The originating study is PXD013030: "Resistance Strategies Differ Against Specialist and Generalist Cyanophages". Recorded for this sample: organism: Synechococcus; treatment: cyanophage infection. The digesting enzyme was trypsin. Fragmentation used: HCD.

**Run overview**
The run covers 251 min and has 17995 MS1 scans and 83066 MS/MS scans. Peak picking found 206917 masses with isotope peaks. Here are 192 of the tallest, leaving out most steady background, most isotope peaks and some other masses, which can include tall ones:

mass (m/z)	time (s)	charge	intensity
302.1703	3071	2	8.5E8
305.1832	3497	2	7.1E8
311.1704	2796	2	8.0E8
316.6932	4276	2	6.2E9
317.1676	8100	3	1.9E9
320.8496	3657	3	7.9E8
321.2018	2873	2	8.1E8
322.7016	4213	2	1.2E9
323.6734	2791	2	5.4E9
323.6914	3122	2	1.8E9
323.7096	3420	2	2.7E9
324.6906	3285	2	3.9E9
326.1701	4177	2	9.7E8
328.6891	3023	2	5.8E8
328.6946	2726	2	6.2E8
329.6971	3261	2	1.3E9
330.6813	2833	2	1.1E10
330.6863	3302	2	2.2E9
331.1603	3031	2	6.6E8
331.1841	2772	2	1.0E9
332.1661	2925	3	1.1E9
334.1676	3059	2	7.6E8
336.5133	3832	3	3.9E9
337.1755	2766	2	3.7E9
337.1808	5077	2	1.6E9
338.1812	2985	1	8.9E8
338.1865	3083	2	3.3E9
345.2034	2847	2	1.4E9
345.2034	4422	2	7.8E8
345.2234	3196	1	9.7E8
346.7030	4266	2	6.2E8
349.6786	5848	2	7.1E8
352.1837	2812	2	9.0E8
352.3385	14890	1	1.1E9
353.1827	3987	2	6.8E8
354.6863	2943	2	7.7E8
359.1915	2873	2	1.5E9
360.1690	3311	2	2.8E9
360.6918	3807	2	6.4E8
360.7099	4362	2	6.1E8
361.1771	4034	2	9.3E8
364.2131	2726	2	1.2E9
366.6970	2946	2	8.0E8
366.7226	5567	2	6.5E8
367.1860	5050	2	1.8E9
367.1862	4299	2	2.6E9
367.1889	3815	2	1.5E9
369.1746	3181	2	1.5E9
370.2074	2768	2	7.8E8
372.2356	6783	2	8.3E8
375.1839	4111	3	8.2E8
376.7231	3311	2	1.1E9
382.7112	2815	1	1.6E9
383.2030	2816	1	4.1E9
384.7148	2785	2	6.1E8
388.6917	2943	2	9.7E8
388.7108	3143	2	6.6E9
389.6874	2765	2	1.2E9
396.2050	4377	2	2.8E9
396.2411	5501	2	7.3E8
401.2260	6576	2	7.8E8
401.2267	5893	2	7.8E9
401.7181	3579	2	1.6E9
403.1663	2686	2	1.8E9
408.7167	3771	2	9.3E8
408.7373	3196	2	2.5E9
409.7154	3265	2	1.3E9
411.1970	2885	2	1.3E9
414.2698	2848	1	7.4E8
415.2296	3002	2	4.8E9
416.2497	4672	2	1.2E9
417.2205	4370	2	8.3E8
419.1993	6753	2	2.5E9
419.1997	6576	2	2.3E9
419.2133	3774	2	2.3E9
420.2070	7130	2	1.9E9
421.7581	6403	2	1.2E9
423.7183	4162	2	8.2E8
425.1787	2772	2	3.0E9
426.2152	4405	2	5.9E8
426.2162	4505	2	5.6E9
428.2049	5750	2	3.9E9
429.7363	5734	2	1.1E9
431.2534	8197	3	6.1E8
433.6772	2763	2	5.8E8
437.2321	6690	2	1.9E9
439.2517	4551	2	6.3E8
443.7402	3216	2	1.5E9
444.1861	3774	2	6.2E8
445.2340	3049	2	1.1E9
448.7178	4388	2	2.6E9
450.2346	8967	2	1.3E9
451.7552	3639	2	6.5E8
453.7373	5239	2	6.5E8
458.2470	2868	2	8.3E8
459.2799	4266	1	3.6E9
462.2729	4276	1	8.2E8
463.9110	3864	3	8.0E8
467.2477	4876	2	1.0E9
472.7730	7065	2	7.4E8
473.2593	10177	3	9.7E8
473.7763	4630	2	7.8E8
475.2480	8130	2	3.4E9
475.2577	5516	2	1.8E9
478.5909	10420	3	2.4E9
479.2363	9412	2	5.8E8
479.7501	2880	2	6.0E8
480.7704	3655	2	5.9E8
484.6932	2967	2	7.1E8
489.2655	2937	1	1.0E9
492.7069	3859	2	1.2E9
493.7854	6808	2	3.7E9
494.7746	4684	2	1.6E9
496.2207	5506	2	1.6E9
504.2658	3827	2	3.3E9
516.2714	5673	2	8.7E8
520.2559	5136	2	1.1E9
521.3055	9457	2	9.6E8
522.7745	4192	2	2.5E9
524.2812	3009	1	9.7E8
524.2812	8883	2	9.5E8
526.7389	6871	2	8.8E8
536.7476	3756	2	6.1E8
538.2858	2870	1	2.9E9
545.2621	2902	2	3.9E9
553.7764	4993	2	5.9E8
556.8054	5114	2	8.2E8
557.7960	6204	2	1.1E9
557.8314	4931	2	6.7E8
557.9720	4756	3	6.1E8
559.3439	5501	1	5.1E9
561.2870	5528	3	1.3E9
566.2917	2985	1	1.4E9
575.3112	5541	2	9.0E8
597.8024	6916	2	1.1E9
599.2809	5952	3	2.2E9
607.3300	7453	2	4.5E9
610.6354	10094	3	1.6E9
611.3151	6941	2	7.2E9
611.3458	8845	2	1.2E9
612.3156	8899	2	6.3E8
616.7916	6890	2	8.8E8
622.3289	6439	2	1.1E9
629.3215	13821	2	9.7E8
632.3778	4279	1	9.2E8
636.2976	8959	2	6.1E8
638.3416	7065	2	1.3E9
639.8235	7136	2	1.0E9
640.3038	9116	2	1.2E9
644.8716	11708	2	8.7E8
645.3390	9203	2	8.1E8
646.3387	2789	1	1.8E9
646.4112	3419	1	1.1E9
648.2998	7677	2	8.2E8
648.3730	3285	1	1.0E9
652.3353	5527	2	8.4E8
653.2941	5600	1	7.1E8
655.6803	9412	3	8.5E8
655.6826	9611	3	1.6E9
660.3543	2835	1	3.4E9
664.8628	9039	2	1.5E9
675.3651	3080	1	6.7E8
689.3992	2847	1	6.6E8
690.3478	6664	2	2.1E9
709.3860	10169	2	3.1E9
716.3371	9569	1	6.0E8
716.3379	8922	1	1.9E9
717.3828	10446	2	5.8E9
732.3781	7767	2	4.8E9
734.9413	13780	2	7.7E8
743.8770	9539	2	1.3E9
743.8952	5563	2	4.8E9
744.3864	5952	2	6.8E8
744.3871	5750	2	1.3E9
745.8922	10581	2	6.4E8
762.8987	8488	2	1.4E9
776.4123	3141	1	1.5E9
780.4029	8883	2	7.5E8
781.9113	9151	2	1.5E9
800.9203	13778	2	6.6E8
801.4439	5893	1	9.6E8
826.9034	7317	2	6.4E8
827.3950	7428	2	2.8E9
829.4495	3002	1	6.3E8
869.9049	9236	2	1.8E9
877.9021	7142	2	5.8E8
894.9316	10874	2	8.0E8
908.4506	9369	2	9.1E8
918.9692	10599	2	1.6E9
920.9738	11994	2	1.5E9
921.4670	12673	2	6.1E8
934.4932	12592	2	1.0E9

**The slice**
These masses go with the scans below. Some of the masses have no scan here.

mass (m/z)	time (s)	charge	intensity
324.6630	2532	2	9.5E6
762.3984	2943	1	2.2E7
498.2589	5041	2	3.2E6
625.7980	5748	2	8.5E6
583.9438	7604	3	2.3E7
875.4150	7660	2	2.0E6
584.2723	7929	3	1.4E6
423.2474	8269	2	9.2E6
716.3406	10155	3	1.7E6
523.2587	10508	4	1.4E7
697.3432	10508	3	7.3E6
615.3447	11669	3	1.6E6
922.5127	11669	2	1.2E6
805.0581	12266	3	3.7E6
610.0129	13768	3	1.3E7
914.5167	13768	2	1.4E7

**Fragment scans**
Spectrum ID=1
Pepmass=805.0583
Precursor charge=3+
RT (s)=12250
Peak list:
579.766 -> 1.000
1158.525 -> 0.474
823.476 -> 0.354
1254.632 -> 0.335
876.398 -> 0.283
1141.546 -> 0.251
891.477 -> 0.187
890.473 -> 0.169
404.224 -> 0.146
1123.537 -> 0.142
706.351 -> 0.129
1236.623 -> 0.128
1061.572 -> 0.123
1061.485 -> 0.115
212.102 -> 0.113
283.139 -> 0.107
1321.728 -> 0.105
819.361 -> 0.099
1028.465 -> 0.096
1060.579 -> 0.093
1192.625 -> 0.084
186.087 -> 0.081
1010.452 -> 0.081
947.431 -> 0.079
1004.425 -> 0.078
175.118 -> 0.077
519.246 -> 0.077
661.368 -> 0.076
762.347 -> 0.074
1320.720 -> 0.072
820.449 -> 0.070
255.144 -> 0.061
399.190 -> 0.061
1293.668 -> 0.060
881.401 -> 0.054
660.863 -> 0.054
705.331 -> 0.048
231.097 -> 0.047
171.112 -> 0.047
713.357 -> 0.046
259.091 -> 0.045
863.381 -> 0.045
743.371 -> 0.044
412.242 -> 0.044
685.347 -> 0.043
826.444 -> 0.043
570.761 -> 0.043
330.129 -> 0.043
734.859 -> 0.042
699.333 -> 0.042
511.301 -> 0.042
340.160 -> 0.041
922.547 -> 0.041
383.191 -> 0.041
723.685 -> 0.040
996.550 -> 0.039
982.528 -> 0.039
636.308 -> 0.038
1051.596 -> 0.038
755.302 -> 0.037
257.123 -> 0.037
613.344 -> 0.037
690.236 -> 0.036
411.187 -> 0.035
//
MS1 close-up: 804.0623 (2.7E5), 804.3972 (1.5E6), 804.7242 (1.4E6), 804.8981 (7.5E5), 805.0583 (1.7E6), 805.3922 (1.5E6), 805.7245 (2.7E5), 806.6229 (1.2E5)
Annotation:
y1 +R	175.118
y5	613.344
y7 +PL	823.476
y7 2+	412.242
y8 +V	922.547
y9 +E	1051.596
y12 +PTA	1320.720
y12 2+	660.863
b6	690.236
y12 2+ iso1	661.368
y12 iso1	1321.728
Shortlist:
- C(+57.02)ADDDLWLTPTAEVPLTSLHR at M+3 (prob. 85%)
- anything else (prob. 15%)

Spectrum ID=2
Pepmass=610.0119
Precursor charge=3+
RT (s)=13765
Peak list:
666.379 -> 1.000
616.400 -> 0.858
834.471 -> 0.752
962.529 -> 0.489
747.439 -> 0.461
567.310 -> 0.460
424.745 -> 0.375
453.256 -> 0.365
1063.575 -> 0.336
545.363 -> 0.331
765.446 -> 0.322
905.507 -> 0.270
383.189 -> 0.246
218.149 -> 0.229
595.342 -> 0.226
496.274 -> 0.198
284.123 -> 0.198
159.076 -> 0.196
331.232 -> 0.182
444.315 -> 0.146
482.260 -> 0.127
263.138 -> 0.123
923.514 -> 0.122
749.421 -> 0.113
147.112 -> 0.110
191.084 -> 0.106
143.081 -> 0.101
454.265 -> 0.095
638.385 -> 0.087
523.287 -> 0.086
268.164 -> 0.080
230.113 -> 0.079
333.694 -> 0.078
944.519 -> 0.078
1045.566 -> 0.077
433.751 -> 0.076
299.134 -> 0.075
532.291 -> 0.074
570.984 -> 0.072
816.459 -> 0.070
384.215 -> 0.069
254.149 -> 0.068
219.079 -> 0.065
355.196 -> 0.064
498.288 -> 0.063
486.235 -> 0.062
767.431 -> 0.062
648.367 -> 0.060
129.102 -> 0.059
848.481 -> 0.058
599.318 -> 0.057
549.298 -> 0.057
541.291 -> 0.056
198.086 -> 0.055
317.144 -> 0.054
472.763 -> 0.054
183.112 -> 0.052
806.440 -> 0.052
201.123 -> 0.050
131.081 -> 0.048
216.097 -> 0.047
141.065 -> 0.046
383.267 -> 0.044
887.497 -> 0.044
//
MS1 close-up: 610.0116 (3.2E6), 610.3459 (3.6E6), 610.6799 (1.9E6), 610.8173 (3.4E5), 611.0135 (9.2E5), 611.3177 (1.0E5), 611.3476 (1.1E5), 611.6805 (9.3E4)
Annotation:
y1 +K	147.112
y2 +A	218.149
y3 +L	331.232
y4 +L	444.315
y5 +T	545.363
y6 +A	616.400
y7 +M	747.439
y8 +S	834.471
y9 +A	905.507
y9 2+	453.256
y10 +G	962.529
y11 +T	1063.575
y11 2+	532.291
y17 2+	816.459
b3 +VPA	268.164
b4 +D	383.189
b5 +V	482.260
b6 +L	595.342
b7 +A	666.379
b8 +V	765.446
b10 +TG	923.514
y1-H2O	129.102
y2-NH3	201.123
y9-H2O	887.497
y10-H2O	944.519
y10-H2O 2+	472.763
y11-H2O	1045.566
y11-H2O 2+	523.287
b7-H2O	648.367
b9-H2O	848.481
a4	355.196
a5	454.265
a7	638.385
internal-TG-CO	131.081
internal-TG-H2O	141.065
internal-TG	159.076
internal-SM-CO	191.084
internal-GAS-H2O	198.086
internal-GAS	216.097
internal-SM	219.079
internal-TGA	230.113
internal-PAD	284.123
internal-TGAS	317.144
internal-PADVL	496.274
internal-PADVLA	567.310
Shortlist:
- VPADVLAVTGASMATLLAK (prob. 99%)

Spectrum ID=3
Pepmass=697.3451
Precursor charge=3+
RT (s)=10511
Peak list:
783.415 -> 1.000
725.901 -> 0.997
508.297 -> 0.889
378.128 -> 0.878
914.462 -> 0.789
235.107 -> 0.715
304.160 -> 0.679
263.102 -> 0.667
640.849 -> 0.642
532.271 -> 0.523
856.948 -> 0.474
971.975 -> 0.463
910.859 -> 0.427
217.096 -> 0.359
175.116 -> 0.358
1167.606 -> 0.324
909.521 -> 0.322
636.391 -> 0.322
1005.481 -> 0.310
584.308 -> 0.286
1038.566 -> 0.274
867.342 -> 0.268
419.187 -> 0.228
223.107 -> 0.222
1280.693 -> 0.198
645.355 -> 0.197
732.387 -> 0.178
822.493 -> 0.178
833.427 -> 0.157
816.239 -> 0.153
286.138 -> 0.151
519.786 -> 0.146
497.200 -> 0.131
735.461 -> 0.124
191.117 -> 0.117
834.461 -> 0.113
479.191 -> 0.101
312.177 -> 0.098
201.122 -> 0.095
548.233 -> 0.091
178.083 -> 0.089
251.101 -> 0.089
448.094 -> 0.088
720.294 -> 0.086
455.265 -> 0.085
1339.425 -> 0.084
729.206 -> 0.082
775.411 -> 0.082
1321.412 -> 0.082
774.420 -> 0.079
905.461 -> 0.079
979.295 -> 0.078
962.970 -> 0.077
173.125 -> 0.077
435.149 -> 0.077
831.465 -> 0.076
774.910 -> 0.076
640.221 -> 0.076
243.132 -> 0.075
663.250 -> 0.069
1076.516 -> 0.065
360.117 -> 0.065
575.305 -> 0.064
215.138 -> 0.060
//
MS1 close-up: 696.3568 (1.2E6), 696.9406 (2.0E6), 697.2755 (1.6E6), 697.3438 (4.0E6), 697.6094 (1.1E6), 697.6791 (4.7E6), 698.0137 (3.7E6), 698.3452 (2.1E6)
Annotation:
y1 +R	175.116
y2 +H	312.177
y4 +PV	508.297
y5 +K	636.391
y6 +V	735.461
y7 +S	822.493
y8 +S	909.521
y8 2+	455.265
y9 +E	1038.566
y9 2+	519.786
y10 +E	1167.606
y10 2+	584.308
y11 +L	1280.693
y11 2+	640.849
y13 2+ +GL	725.901
y14 2+ +D	783.415
y15 2+ +F	856.948
y16 2+ +D	914.462
y17 2+ +D	971.975
b2 +FD	263.102
b3 +D	378.128
b5 +FD	640.221
y10-H2O 2+	575.305
y16-H2O 2+	905.461
y17-H2O 2+	962.970
b3-H2O	360.117
a2	235.107
internal-LE-CO	215.138
internal-LE	243.132
internal-DGL	286.138
internal-DFDG	435.149
Shortlist:
- FDDFDGLLEESSVKPVHR (prob. 99%)

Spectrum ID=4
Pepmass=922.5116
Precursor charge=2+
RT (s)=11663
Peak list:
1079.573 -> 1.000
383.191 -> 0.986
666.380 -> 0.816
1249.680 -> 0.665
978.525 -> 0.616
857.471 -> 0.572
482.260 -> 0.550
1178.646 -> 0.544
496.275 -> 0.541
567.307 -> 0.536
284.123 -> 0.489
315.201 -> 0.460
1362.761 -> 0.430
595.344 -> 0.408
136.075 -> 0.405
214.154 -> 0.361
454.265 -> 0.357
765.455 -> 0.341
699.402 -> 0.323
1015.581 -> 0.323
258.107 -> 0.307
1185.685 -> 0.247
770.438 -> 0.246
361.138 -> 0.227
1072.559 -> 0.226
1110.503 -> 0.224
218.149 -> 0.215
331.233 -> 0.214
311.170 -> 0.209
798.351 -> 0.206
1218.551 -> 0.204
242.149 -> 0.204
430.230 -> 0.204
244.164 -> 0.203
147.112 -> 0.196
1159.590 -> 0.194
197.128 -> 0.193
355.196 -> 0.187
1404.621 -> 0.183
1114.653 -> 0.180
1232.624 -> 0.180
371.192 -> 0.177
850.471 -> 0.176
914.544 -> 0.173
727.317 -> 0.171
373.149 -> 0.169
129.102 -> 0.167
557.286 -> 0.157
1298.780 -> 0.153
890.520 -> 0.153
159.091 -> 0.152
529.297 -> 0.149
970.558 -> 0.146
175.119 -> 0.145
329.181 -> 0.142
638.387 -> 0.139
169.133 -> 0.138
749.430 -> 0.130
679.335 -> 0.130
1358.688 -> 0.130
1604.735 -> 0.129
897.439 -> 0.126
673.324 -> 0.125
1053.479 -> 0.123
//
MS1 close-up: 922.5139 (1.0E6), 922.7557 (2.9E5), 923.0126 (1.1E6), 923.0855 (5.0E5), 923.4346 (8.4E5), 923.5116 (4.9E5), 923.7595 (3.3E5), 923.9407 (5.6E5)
Compared with scan 2, this peptide measures about 15.99 Da heavier. The peaks in common include that scan's b4, b5, b6, b7, b8, y1, y2 and y3. Shifted by that mass: that scan's y8 to 850.471, y10 to 978.525, y11 to 1079.573.
Annotation:
y1 +K	147.112
y2 +A	218.149
y3 +L	331.233
y8	850.471
y10 +GA	978.525
y11 +T	1079.573
y12 +V	1178.646
y13 +A	1249.680
y14 +L	1362.761
b2 +VP	197.128
b4 +AD	383.191
b5 +V	482.260
b6 +L	595.344
b7 +A	666.380
b8 +V	765.455
y1-H2O	129.102
y11-CH4SO	1015.581
y13-CH4SO	1185.685
a2	169.133
a4	355.196
a5	454.265
a7	638.387
internal-PAD	284.123
internal-AVTG	329.181
internal-PADVL	496.275
internal-PADVLA	567.307
Shortlist:
- VPADVLAVTGASM(+15.99)ATLLAK (prob. 99%)

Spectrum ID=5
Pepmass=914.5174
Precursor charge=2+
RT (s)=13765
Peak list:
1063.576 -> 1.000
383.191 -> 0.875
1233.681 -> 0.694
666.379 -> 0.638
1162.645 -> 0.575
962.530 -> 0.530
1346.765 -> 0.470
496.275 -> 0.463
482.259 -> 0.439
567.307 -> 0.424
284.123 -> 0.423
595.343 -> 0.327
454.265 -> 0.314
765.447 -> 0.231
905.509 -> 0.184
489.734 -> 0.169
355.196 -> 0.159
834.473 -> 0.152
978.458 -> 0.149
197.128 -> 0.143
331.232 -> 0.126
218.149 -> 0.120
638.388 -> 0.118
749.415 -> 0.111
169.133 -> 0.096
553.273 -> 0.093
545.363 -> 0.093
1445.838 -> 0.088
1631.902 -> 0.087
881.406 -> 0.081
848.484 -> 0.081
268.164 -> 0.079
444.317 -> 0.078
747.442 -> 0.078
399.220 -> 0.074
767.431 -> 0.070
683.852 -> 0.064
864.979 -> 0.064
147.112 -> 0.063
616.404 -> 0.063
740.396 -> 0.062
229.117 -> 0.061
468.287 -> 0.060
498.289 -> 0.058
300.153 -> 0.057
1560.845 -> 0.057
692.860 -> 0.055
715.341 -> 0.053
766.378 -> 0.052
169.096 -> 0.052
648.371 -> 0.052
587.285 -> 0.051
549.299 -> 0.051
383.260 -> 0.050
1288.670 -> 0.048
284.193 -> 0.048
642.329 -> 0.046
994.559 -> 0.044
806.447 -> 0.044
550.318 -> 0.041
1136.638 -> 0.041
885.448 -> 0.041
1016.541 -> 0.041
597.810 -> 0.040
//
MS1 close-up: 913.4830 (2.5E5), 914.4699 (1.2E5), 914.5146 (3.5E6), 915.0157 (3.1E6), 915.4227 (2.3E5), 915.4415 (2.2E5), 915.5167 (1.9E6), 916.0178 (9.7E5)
The same neutral mass as scan 2, at another charge and at about the same time. The peaks in common include that scan's y4, y5, y6, y7, y8, y9, y10 and y11.
Annotation:
y1 +K	147.112
y2 +A	218.149
y3 +L	331.232
y4 +L	444.317
y5 +T	545.363
y6 +A	616.404
y7 +M	747.442
y8 +S	834.473
y9 +A	905.509
y10 +G	962.530
y11 +T	1063.576
y12 +V	1162.645
y13 +A	1233.681
y14 +L	1346.765
y15 +V	1445.838
y17 +AD	1631.902
y18 2+ +P	864.979
b2 +VP	197.128
b3 +A	268.164
b4 +D	383.191
b5 +V	482.259
b6 +L	595.343
b7 +A	666.379
b8 +V	765.447
b11 +TGA	994.559
b7-H2O	648.371
b9-H2O	848.484
a2	169.133
a4	355.196
a5	454.265
a7	638.388
internal-PA	169.096
internal-PAD	284.123
internal-VLAV	383.260
internal-ADVL	399.220
internal-PADVL	496.275
internal-PADVLA	567.307
Shortlist:
- VPADVLAVTGASMATLLAK (prob. 99%)

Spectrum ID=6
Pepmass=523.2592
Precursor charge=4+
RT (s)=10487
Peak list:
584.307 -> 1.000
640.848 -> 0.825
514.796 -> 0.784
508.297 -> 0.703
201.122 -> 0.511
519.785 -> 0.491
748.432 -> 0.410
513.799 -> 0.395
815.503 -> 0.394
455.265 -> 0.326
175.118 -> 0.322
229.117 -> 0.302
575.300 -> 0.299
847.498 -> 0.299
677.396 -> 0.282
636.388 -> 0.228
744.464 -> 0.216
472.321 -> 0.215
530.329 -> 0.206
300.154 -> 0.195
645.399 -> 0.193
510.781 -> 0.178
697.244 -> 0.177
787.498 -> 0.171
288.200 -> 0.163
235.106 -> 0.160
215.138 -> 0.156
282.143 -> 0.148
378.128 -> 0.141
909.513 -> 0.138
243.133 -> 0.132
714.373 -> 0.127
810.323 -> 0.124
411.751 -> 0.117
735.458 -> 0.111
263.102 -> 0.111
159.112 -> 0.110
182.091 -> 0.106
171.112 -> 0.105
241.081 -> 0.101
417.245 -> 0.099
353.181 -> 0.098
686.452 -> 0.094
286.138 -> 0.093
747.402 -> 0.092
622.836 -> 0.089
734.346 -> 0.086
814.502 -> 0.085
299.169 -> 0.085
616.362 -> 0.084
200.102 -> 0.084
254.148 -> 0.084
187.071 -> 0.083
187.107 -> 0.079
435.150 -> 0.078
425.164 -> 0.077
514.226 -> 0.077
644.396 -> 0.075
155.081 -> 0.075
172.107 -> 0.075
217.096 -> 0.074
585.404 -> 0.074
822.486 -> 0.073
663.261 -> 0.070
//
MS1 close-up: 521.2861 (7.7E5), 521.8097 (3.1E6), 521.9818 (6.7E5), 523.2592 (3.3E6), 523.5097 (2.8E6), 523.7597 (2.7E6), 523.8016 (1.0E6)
Same neutral mass as scan 3, in a different charge state and at about the same time. Recurring here: scan 3's y4, y5, y6, y7, y8 2+, y9 2+, y10 2+ and y11 2+.
Annotation:
y1 +R	175.118
y4 +PVH	508.297
y5 +K	636.388
y6 +V	735.458
y7 +S	822.486
y7 2+	411.751
y8 2+ +S	455.265
y9 2+ +E	519.785
y10 2+ +E	584.307
y11 2+ +L	640.848
b2 +FD	263.102
b3 +D	378.128
b6 +FDG	697.244
b7 +L	810.323
y9-H2O 2+	510.781
y10-H2O 2+	575.300
a2	235.106
internal-SV-CO	159.112
internal-GL	171.112
internal-SV	187.107
internal-LE-CO	215.138
internal-LE	243.133
internal-DGL	286.138
internal-DFDG	435.150
Shortlist:
- FDDFDGLLEESSVKPVHR (prob. 99%)

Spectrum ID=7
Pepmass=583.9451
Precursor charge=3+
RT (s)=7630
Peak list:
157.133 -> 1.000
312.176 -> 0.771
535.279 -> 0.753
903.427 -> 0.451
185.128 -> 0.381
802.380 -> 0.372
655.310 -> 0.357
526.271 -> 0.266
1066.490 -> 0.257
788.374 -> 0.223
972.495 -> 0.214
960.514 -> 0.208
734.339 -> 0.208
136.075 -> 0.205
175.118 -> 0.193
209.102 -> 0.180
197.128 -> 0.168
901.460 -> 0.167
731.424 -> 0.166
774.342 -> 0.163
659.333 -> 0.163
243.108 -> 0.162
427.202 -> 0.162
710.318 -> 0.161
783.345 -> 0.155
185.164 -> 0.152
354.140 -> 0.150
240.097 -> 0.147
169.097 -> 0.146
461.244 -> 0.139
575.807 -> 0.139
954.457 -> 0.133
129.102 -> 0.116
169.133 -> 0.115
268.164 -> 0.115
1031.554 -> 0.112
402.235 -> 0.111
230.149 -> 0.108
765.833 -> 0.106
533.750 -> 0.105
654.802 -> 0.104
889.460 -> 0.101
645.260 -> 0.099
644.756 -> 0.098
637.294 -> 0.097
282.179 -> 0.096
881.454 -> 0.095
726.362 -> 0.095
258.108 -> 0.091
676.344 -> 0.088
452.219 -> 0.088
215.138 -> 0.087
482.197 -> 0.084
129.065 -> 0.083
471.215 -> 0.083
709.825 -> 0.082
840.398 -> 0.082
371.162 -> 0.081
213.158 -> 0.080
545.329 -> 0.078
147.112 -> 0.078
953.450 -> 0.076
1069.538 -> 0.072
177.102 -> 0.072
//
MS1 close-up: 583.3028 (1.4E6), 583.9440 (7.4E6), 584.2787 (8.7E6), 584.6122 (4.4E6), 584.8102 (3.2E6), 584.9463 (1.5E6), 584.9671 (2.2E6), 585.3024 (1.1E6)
Annotation:
y1 +R	175.118
y2 +H	312.176
y3 +D	427.202
y4 +V	526.271
y5 +E	655.310
y6 +F	802.380
y7 +T	903.427
y7 2+	452.219
y8 +Y	1066.490
y8 2+	533.750
y10 2+ +NQ	654.802
y12 2+ +EQ	783.345
b2 +AL	185.128
y11-H2O 2+	709.825
y11-NH3 2+	710.318
y12-H2O 2+	774.342
a2	157.133
internal-EQ-H2O	240.097
internal-QN	243.108
internal-EQ	258.108
Y immonium	136.075
Shortlist:
- ALEQNQYTFEVDHR (prob. 99%)

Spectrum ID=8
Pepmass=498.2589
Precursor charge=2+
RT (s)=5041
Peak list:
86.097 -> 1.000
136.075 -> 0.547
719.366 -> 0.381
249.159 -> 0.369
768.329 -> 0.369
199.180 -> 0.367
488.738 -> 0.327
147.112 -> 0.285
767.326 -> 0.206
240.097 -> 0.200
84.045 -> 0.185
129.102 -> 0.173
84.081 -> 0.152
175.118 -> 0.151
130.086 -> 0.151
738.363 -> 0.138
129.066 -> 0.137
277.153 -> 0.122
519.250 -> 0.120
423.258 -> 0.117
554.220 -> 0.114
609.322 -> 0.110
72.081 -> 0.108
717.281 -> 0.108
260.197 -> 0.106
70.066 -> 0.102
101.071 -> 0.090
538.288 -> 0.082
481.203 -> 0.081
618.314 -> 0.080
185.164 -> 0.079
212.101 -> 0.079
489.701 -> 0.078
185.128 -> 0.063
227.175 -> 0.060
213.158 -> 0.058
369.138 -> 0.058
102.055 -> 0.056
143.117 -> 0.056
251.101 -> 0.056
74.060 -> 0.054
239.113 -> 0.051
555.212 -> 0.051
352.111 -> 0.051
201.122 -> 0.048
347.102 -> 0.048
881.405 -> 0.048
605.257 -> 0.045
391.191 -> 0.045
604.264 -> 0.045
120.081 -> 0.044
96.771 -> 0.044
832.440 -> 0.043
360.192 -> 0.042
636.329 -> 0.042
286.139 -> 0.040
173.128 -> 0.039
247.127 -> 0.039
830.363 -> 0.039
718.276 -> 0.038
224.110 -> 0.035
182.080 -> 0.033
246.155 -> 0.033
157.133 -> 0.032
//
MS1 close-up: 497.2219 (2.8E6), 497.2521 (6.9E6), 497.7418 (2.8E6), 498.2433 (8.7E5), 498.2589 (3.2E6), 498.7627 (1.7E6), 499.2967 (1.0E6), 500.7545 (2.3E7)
Annotation:
y1 +R	175.118
y3 +SE	391.191
y4 +Q	519.250
y5 +V	618.314
y6 +T	719.366
y7 +L	832.440
b2 +YL	277.153
a2	249.159
V immonium	72.081
T immonium	74.060
E-H2O immonium	84.045
L/I immonium	86.097
Q immonium	101.071
E immonium	102.055
Y immonium	136.075
Shortlist:
- YLTVQSER (prob. 99%)

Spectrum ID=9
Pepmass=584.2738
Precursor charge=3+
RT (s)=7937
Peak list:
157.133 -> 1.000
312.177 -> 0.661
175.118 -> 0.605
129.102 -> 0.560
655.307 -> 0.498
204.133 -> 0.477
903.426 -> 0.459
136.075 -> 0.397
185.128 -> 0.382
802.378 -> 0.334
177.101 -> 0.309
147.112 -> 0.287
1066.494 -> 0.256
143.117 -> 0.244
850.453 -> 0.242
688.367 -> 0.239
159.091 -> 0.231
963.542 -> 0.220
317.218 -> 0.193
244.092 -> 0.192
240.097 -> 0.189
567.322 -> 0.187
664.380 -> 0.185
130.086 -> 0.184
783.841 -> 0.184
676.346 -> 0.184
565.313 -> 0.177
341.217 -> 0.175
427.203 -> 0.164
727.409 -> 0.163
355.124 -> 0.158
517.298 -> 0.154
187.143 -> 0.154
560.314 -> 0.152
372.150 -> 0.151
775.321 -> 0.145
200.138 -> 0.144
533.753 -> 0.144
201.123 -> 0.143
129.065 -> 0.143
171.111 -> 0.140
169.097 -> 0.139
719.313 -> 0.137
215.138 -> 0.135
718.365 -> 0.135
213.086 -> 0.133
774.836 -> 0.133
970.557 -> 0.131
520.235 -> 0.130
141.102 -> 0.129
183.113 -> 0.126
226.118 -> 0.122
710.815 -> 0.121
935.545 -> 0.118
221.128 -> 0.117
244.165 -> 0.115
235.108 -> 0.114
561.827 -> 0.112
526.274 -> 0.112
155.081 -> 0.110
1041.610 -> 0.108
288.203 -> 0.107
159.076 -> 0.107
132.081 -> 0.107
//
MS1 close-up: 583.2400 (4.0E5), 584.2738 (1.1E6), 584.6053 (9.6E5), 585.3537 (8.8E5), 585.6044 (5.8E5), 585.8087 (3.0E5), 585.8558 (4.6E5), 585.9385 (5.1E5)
Relative to scan 7, this peptide measures about 0.99 Da heavier. Shared peaks include that scan's y2, y3, y4, y5, y6, y7, y8 and y8 2+. Moved by the same mass, divided by the ion's charge: scan 7's y12 2+ to 783.841.
Annotation:
y1 +R	175.118
y2 +H	312.177
y3 +D	427.203
y4 +V	526.274
y5 +E	655.307
y6 +F	802.378
y7 +T	903.426
y8 +Y	1066.494
y8 2+	533.753
y11 2+ +QN(+0.98)Q	719.313
y12 2+ +E	783.841
b2 +AL	185.128
y11-NH3 2+	710.815
y12-H2O 2+	774.836
y12-NH3 2+	775.321
a2	157.133
internal-QN(+0.98)	244.092
internal-QN(+0.98)Q	372.150
Y immonium	136.075
Shortlist:
- ALEQN(+0.98)QYTFEVDHR (prob. 70%)
- ALEQ(+0.98)NQYTFEVDHR (prob. 15%)
- ALEQNQ(+0.98)YTFEVDHR (prob. 10%)

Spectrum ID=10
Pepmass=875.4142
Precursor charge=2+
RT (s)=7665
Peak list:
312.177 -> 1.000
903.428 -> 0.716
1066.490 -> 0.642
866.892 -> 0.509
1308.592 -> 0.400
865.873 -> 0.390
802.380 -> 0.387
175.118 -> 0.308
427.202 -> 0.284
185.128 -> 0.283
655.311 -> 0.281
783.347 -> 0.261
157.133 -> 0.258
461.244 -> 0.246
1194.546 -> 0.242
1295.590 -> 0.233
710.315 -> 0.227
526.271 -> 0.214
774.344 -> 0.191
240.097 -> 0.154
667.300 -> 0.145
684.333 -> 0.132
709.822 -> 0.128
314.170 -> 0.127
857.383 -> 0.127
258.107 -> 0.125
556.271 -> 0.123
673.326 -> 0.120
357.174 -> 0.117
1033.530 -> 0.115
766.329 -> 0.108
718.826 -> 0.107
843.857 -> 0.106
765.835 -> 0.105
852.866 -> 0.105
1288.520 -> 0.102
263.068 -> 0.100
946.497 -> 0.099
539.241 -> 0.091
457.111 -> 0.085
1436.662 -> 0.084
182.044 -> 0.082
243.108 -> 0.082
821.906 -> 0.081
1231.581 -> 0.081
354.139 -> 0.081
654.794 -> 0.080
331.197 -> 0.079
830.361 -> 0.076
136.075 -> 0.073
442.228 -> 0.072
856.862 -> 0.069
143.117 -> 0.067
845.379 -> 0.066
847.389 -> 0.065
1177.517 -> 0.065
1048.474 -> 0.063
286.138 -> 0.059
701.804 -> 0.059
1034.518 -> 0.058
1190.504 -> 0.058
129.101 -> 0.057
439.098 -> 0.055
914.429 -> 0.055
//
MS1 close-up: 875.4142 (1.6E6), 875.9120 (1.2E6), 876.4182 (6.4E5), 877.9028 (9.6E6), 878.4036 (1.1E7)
The same neutral mass as scan 7, in a different charge state. Recurring here: that scan's y3, y4, y5, y6, y7, y8, y10 2+ and y12 2+.
Annotation:
y1 +R	175.118
y2 +H	312.177
y3 +D	427.202
y4 +V	526.271
y5 +E	655.311
y6 +F	802.380
y7 +T	903.428
y8 +Y	1066.490
y9 +Q	1194.546
y10 +N	1308.592
y10 2+	654.794
y11 +Q	1436.662
y11 2+	718.826
y12 2+ +E	783.347
b2 +AL	185.128
b3 +E	314.170
b4 +Q	442.228
b5 +N	556.271
b6 +Q	684.333
b7 +Y	847.389
y8-H2O	1048.474
y9-NH3	1177.517
y11-H2O 2+	709.822
y11-NH3 2+	710.315
y12-H2O 2+	774.344
b5-NH3	539.241
b6-NH3	667.300
b7-NH3	830.361
a2	157.133
p-NH3 2+	866.892
internal-EQ-H2O	240.097
internal-QN	243.108
internal-EQ	258.107
Y immonium	136.075
Shortlist:
- ALEQNQYTFEVDHR (prob. 99%)

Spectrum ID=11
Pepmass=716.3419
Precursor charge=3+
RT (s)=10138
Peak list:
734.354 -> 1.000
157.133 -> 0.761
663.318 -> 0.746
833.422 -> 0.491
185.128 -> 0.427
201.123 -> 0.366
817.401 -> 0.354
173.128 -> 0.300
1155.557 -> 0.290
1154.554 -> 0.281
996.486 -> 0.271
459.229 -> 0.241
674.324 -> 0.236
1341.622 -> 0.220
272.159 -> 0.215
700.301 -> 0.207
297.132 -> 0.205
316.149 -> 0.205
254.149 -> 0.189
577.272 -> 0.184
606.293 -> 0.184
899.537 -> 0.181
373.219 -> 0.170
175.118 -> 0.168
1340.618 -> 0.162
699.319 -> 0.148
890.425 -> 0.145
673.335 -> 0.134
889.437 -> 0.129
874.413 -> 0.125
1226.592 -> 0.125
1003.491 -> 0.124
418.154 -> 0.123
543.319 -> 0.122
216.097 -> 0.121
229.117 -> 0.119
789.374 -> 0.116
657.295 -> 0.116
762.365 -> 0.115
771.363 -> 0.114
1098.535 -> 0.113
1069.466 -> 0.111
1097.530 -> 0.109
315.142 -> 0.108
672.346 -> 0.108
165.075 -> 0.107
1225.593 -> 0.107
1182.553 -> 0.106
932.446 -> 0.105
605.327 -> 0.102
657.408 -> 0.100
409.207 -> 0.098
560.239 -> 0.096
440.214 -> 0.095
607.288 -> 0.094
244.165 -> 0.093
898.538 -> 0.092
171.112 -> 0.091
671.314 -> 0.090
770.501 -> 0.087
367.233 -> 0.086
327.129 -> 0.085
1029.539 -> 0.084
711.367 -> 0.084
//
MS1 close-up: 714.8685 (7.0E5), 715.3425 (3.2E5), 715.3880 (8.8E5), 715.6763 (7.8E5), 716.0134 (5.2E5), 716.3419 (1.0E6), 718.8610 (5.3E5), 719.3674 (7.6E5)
Annotation:
y1 +R	175.118
y5	605.327
y7 +PD	817.401
y7 2+	409.207
b2 +NT	216.097
b10	1069.466
b11 +L	1182.553
b14 2+ +FPD	771.363
y12-NH3 2+	673.335
a11	1154.554
a11 iso1	1155.557
Shortlist:
- NTTWSHGDVALFPDTVTER at M+1 (prob. 55%)
- anything else (prob. 45%)

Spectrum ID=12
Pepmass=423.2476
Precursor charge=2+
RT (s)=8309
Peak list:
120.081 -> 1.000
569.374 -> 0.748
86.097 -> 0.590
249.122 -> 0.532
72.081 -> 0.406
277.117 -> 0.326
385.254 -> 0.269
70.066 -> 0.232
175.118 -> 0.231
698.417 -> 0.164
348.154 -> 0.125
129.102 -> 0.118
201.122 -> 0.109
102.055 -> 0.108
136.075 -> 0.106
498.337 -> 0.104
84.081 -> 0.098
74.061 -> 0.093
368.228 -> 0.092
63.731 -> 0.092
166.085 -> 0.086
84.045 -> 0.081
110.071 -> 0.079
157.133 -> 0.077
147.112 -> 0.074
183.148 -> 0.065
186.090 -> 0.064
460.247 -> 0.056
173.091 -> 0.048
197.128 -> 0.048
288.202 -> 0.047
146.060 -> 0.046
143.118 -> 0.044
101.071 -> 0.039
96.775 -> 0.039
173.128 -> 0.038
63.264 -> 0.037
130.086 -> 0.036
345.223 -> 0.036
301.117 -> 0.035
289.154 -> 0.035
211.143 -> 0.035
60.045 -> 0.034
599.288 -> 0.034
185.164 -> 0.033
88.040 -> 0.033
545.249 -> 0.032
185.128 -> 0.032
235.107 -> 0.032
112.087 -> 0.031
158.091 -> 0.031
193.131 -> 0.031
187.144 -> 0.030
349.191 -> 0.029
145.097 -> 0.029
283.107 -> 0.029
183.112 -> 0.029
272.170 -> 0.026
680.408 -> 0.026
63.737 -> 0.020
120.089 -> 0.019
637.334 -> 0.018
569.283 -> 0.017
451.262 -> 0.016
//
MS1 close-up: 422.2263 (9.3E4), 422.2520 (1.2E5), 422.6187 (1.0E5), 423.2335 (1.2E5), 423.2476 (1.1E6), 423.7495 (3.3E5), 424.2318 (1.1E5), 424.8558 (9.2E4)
Annotation:
y1 +R	175.118
y2 +L	288.202
y3 +P	385.254
y4 +L	498.337
y5 +A	569.374
y6 +E	698.417
b2 +FE	277.117
b3 +A	348.154
y1-NH3	158.091
y3-NH3	368.228
y6-H2O	680.408
a2	249.122
internal-AL-CO	157.133
internal-LP-CO	183.148
internal-AL	185.128
internal-LP	211.143
P immonium	70.066
E-H2O immonium	84.045
L/I immonium	86.097
E immonium	102.055
R-NH3 immonium	112.087
F immonium	120.081
Shortlist:
- FEALPLR (prob. 99%)

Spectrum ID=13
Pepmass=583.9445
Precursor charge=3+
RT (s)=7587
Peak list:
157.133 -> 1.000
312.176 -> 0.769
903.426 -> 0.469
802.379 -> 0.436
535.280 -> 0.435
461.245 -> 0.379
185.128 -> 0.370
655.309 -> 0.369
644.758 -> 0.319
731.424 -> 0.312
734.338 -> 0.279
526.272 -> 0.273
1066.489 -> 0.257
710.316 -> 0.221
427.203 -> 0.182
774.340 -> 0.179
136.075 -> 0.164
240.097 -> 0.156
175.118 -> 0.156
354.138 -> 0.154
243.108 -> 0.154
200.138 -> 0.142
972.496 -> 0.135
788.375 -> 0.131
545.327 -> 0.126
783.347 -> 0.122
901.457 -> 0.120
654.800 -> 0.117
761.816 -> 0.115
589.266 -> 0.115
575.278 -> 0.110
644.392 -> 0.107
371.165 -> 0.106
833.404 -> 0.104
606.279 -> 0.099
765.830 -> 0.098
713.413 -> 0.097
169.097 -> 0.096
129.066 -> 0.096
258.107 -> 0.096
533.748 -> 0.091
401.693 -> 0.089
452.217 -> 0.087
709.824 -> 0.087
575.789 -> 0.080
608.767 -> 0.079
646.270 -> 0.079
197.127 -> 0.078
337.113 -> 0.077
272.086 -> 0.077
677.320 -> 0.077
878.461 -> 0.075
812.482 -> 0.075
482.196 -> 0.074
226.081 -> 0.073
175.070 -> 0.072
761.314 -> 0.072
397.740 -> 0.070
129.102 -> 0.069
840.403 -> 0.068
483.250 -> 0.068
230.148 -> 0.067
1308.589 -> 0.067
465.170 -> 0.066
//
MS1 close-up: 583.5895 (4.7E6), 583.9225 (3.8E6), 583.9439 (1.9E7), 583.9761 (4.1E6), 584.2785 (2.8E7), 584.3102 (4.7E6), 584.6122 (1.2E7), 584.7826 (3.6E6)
Same precursor as scan 7. The peaks in common include scan 7's y5, y6, y7, y7 2+, y8, y8 2+, y10 2+ and y12 2+.
Annotation:
y1 +R	175.118
y2 +H	312.176
y3 +D	427.203
y4 +V	526.272
y5 +E	655.309
y6 +F	802.379
y6 2+	401.693
y7 +T	903.426
y7 2+	452.217
y8 +Y	1066.489
y8 2+	533.748
y10 +NQ	1308.589
y10 2+	654.800
y12 2+ +EQ	783.347
b2 +AL	185.128
y9-NH3 2+	589.266
y11-H2O 2+	709.824
y11-NH3 2+	710.316
y12-H2O 2+	774.340
a2	157.133
internal-EQ-H2O	240.097
internal-QN	243.108
internal-EQ	258.107
internal-QNQ	371.165
Y immonium	136.075
Shortlist:
- ALEQNQYTFEVDHR (prob. 99%)

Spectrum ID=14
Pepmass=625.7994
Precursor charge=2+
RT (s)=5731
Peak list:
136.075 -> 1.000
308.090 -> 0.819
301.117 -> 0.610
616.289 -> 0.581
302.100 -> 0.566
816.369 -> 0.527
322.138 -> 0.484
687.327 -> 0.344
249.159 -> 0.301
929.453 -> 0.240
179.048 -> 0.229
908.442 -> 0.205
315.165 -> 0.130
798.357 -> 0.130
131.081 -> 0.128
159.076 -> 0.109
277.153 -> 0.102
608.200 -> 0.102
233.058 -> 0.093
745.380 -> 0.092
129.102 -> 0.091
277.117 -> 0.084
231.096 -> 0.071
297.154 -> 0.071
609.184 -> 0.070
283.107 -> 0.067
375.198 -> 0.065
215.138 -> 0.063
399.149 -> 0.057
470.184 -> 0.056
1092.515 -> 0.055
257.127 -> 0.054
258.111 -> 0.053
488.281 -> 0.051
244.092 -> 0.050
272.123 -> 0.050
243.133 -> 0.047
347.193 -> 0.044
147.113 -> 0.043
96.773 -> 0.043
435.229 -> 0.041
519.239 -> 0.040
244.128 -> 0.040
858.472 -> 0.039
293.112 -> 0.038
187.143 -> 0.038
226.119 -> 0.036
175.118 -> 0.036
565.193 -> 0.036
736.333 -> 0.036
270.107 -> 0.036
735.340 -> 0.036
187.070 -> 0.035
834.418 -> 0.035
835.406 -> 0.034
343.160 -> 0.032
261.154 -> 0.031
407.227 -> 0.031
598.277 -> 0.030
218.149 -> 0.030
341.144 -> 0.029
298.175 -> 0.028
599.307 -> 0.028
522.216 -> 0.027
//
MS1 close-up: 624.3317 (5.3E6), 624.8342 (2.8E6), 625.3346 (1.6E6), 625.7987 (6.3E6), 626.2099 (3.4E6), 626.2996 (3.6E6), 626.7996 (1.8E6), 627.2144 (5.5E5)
Annotation:
y1 +K	147.113
y2 +A	218.149
y3 +E	347.193
y5 +GD	519.239
y6 +P	616.289
y7 +A	687.327
y8 +E	816.369
y9 +I	929.453
y10 +Y	1092.515
b2 +SA	159.076
b3 +Y	322.138
y1-H2O	129.102
y6-H2O	598.277
y8-H2O	798.357
a2	131.081
internal-IE-CO	215.138
internal-APG	226.119
internal-IE	243.133
internal-YI-CO	249.159
internal-PGD	270.107
internal-YI	277.153
internal-APGD	341.144
internal-PGDE	399.149
internal-PGDEA	470.184
Y immonium	136.075
Shortlist:
- SAYIEAPGDEAK (prob. 99%)

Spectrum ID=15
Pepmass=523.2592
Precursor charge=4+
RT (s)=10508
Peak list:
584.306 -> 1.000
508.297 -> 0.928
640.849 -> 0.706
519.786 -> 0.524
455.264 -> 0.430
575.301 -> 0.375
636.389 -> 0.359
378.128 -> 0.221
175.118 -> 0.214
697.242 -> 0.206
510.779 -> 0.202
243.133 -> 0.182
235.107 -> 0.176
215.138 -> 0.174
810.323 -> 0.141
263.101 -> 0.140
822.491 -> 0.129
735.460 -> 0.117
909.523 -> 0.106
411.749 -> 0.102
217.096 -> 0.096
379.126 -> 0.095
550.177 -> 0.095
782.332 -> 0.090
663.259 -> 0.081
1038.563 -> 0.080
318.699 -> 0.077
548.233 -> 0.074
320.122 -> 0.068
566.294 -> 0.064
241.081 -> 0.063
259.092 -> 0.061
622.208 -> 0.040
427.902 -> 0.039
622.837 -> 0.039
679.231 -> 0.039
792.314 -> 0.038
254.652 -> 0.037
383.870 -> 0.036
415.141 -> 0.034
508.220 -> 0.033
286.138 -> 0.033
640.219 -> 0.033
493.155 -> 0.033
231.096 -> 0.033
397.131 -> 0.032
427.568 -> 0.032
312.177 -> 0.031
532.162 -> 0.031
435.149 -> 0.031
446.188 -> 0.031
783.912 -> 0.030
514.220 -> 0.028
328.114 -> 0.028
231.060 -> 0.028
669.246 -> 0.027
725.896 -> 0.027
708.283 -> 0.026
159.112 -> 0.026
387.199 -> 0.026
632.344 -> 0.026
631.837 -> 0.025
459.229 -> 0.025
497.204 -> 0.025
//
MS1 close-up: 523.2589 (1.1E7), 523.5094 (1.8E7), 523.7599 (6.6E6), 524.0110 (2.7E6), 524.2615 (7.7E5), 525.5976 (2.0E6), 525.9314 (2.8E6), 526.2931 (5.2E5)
The same precursor as scan 6 and at about the same time. Recurring here: that scan's y5, y6, y7, y7 2+, y8 2+, y9 2+, y10 2+ and y11 2+.
Annotation:
y1 +R	175.118
y2 +H	312.177
y4 +PV	508.297
y4 2+	254.652
y5 +K	636.389
y5 2+	318.699
y6 +V	735.460
y7 +S	822.491
y7 2+	411.749
y8 +S	909.523
y8 2+	455.264
y9 +E	1038.563
y9 2+	519.786
y10 2+ +E	584.306
y11 2+ +L	640.849
y11 3+	427.568
y13 2+ +GL	725.896
b2 +FD	263.101
b3 +D	378.128
b5 +FD	640.219
b6 +G	697.242
b7 +L	810.323
y9-H2O 2+	510.779
y10-H2O 2+	575.301
y11-H2O 2+	631.837
b5-H2O	622.208
b6-H2O	679.231
b7-H2O	792.314
a2	235.107
a6	669.246
a7	782.332
internal-LE-CO	215.138
internal-DD	231.060
internal-EE-CO	231.096
internal-EE-H2O	241.081
internal-LE	243.133
internal-EE	259.092
internal-DGL	286.138
internal-FDG	320.122
internal-DFDG	435.149
internal-DDFD	493.155
y11 3+ iso1	427.902
y11-H2O 2+ iso1	632.344
Shortlist:
- FDDFDGLLEESSVKPVHR (prob. 99%)

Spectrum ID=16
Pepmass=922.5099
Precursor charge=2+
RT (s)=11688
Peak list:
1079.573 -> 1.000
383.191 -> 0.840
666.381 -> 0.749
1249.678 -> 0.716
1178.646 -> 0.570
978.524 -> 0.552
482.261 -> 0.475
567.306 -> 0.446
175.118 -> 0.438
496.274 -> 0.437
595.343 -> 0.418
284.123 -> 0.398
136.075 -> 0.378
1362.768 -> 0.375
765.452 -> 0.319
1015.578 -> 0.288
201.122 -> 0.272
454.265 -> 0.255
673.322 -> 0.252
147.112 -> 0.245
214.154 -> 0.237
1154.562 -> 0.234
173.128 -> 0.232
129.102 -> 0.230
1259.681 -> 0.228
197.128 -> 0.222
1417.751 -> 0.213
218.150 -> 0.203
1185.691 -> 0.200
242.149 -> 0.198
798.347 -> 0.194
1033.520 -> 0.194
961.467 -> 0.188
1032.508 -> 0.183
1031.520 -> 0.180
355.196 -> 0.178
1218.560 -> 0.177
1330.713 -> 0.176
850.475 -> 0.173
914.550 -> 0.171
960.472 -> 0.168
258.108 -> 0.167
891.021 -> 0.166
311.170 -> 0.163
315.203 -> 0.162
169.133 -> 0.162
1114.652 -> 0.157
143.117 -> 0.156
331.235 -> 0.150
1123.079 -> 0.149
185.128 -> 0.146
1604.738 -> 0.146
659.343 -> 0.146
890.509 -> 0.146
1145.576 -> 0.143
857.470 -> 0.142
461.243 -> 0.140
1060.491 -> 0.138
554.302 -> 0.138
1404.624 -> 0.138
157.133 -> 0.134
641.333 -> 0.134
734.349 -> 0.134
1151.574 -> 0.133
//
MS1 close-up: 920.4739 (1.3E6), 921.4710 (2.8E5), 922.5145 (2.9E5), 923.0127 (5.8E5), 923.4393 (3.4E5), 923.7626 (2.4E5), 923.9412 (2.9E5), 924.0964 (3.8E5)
Same precursor as scan 4 and at about the same time. Shared peaks include scan 4's y2, y3, y8, y10, y11, y12, y13 and y14.
Annotation:
y1 +K	147.112
y2 +A	218.150
y3 +L	331.235
y8	850.475
y10 +GA	978.524
y11 +T	1079.573
y12 +V	1178.646
y13 +A	1249.678
y14 +L	1362.768
b2 +VP	197.128
b4 +AD	383.191
b5 +V	482.261
b6 +L	595.343
b7 +A	666.381
b8 +V	765.452
y1-H2O	129.102
y2-NH3	201.122
y11-CH4SO	1015.578
y12-CH4SO	1114.652
a2	169.133
a4	355.196
a5	454.265
p-CH4SO 2+	890.509
internal-LA-CO	157.133
internal-LA	185.128
internal-PAD	284.123
internal-PADVL	496.274
Shortlist:
- VPADVLAVTGASM(+15.99)ATLLAK (prob. 99%)

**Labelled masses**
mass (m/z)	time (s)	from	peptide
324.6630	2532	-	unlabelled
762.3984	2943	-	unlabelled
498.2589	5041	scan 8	YLTVQSER
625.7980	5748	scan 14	SAYIEAPGDEAK
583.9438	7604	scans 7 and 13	ALEQNQYTFEVDHR
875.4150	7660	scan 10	ALEQNQYTFEVDHR
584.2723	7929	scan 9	ALEQN(+0.98)QYTFEVDHR (site uncertain)
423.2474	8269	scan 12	FEALPLR
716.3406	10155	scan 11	NTTWSHGDVALFPDTVTER at M+1 (uncertain)
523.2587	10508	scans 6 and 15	FDDFDGLLEESSVKPVHR
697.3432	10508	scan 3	FDDFDGLLEESSVKPVHR
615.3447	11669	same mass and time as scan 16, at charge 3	VPADVLAVTGASM(+15.99)ATLLAK
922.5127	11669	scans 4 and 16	VPADVLAVTGASM(+15.99)ATLLAK
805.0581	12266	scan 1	C(+57.02)ADDDLWLTPTAEVPLTSLHR at M+3
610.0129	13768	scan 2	VPADVLAVTGASMATLLAK
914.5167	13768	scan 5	VPADVLAVTGASMATLLAK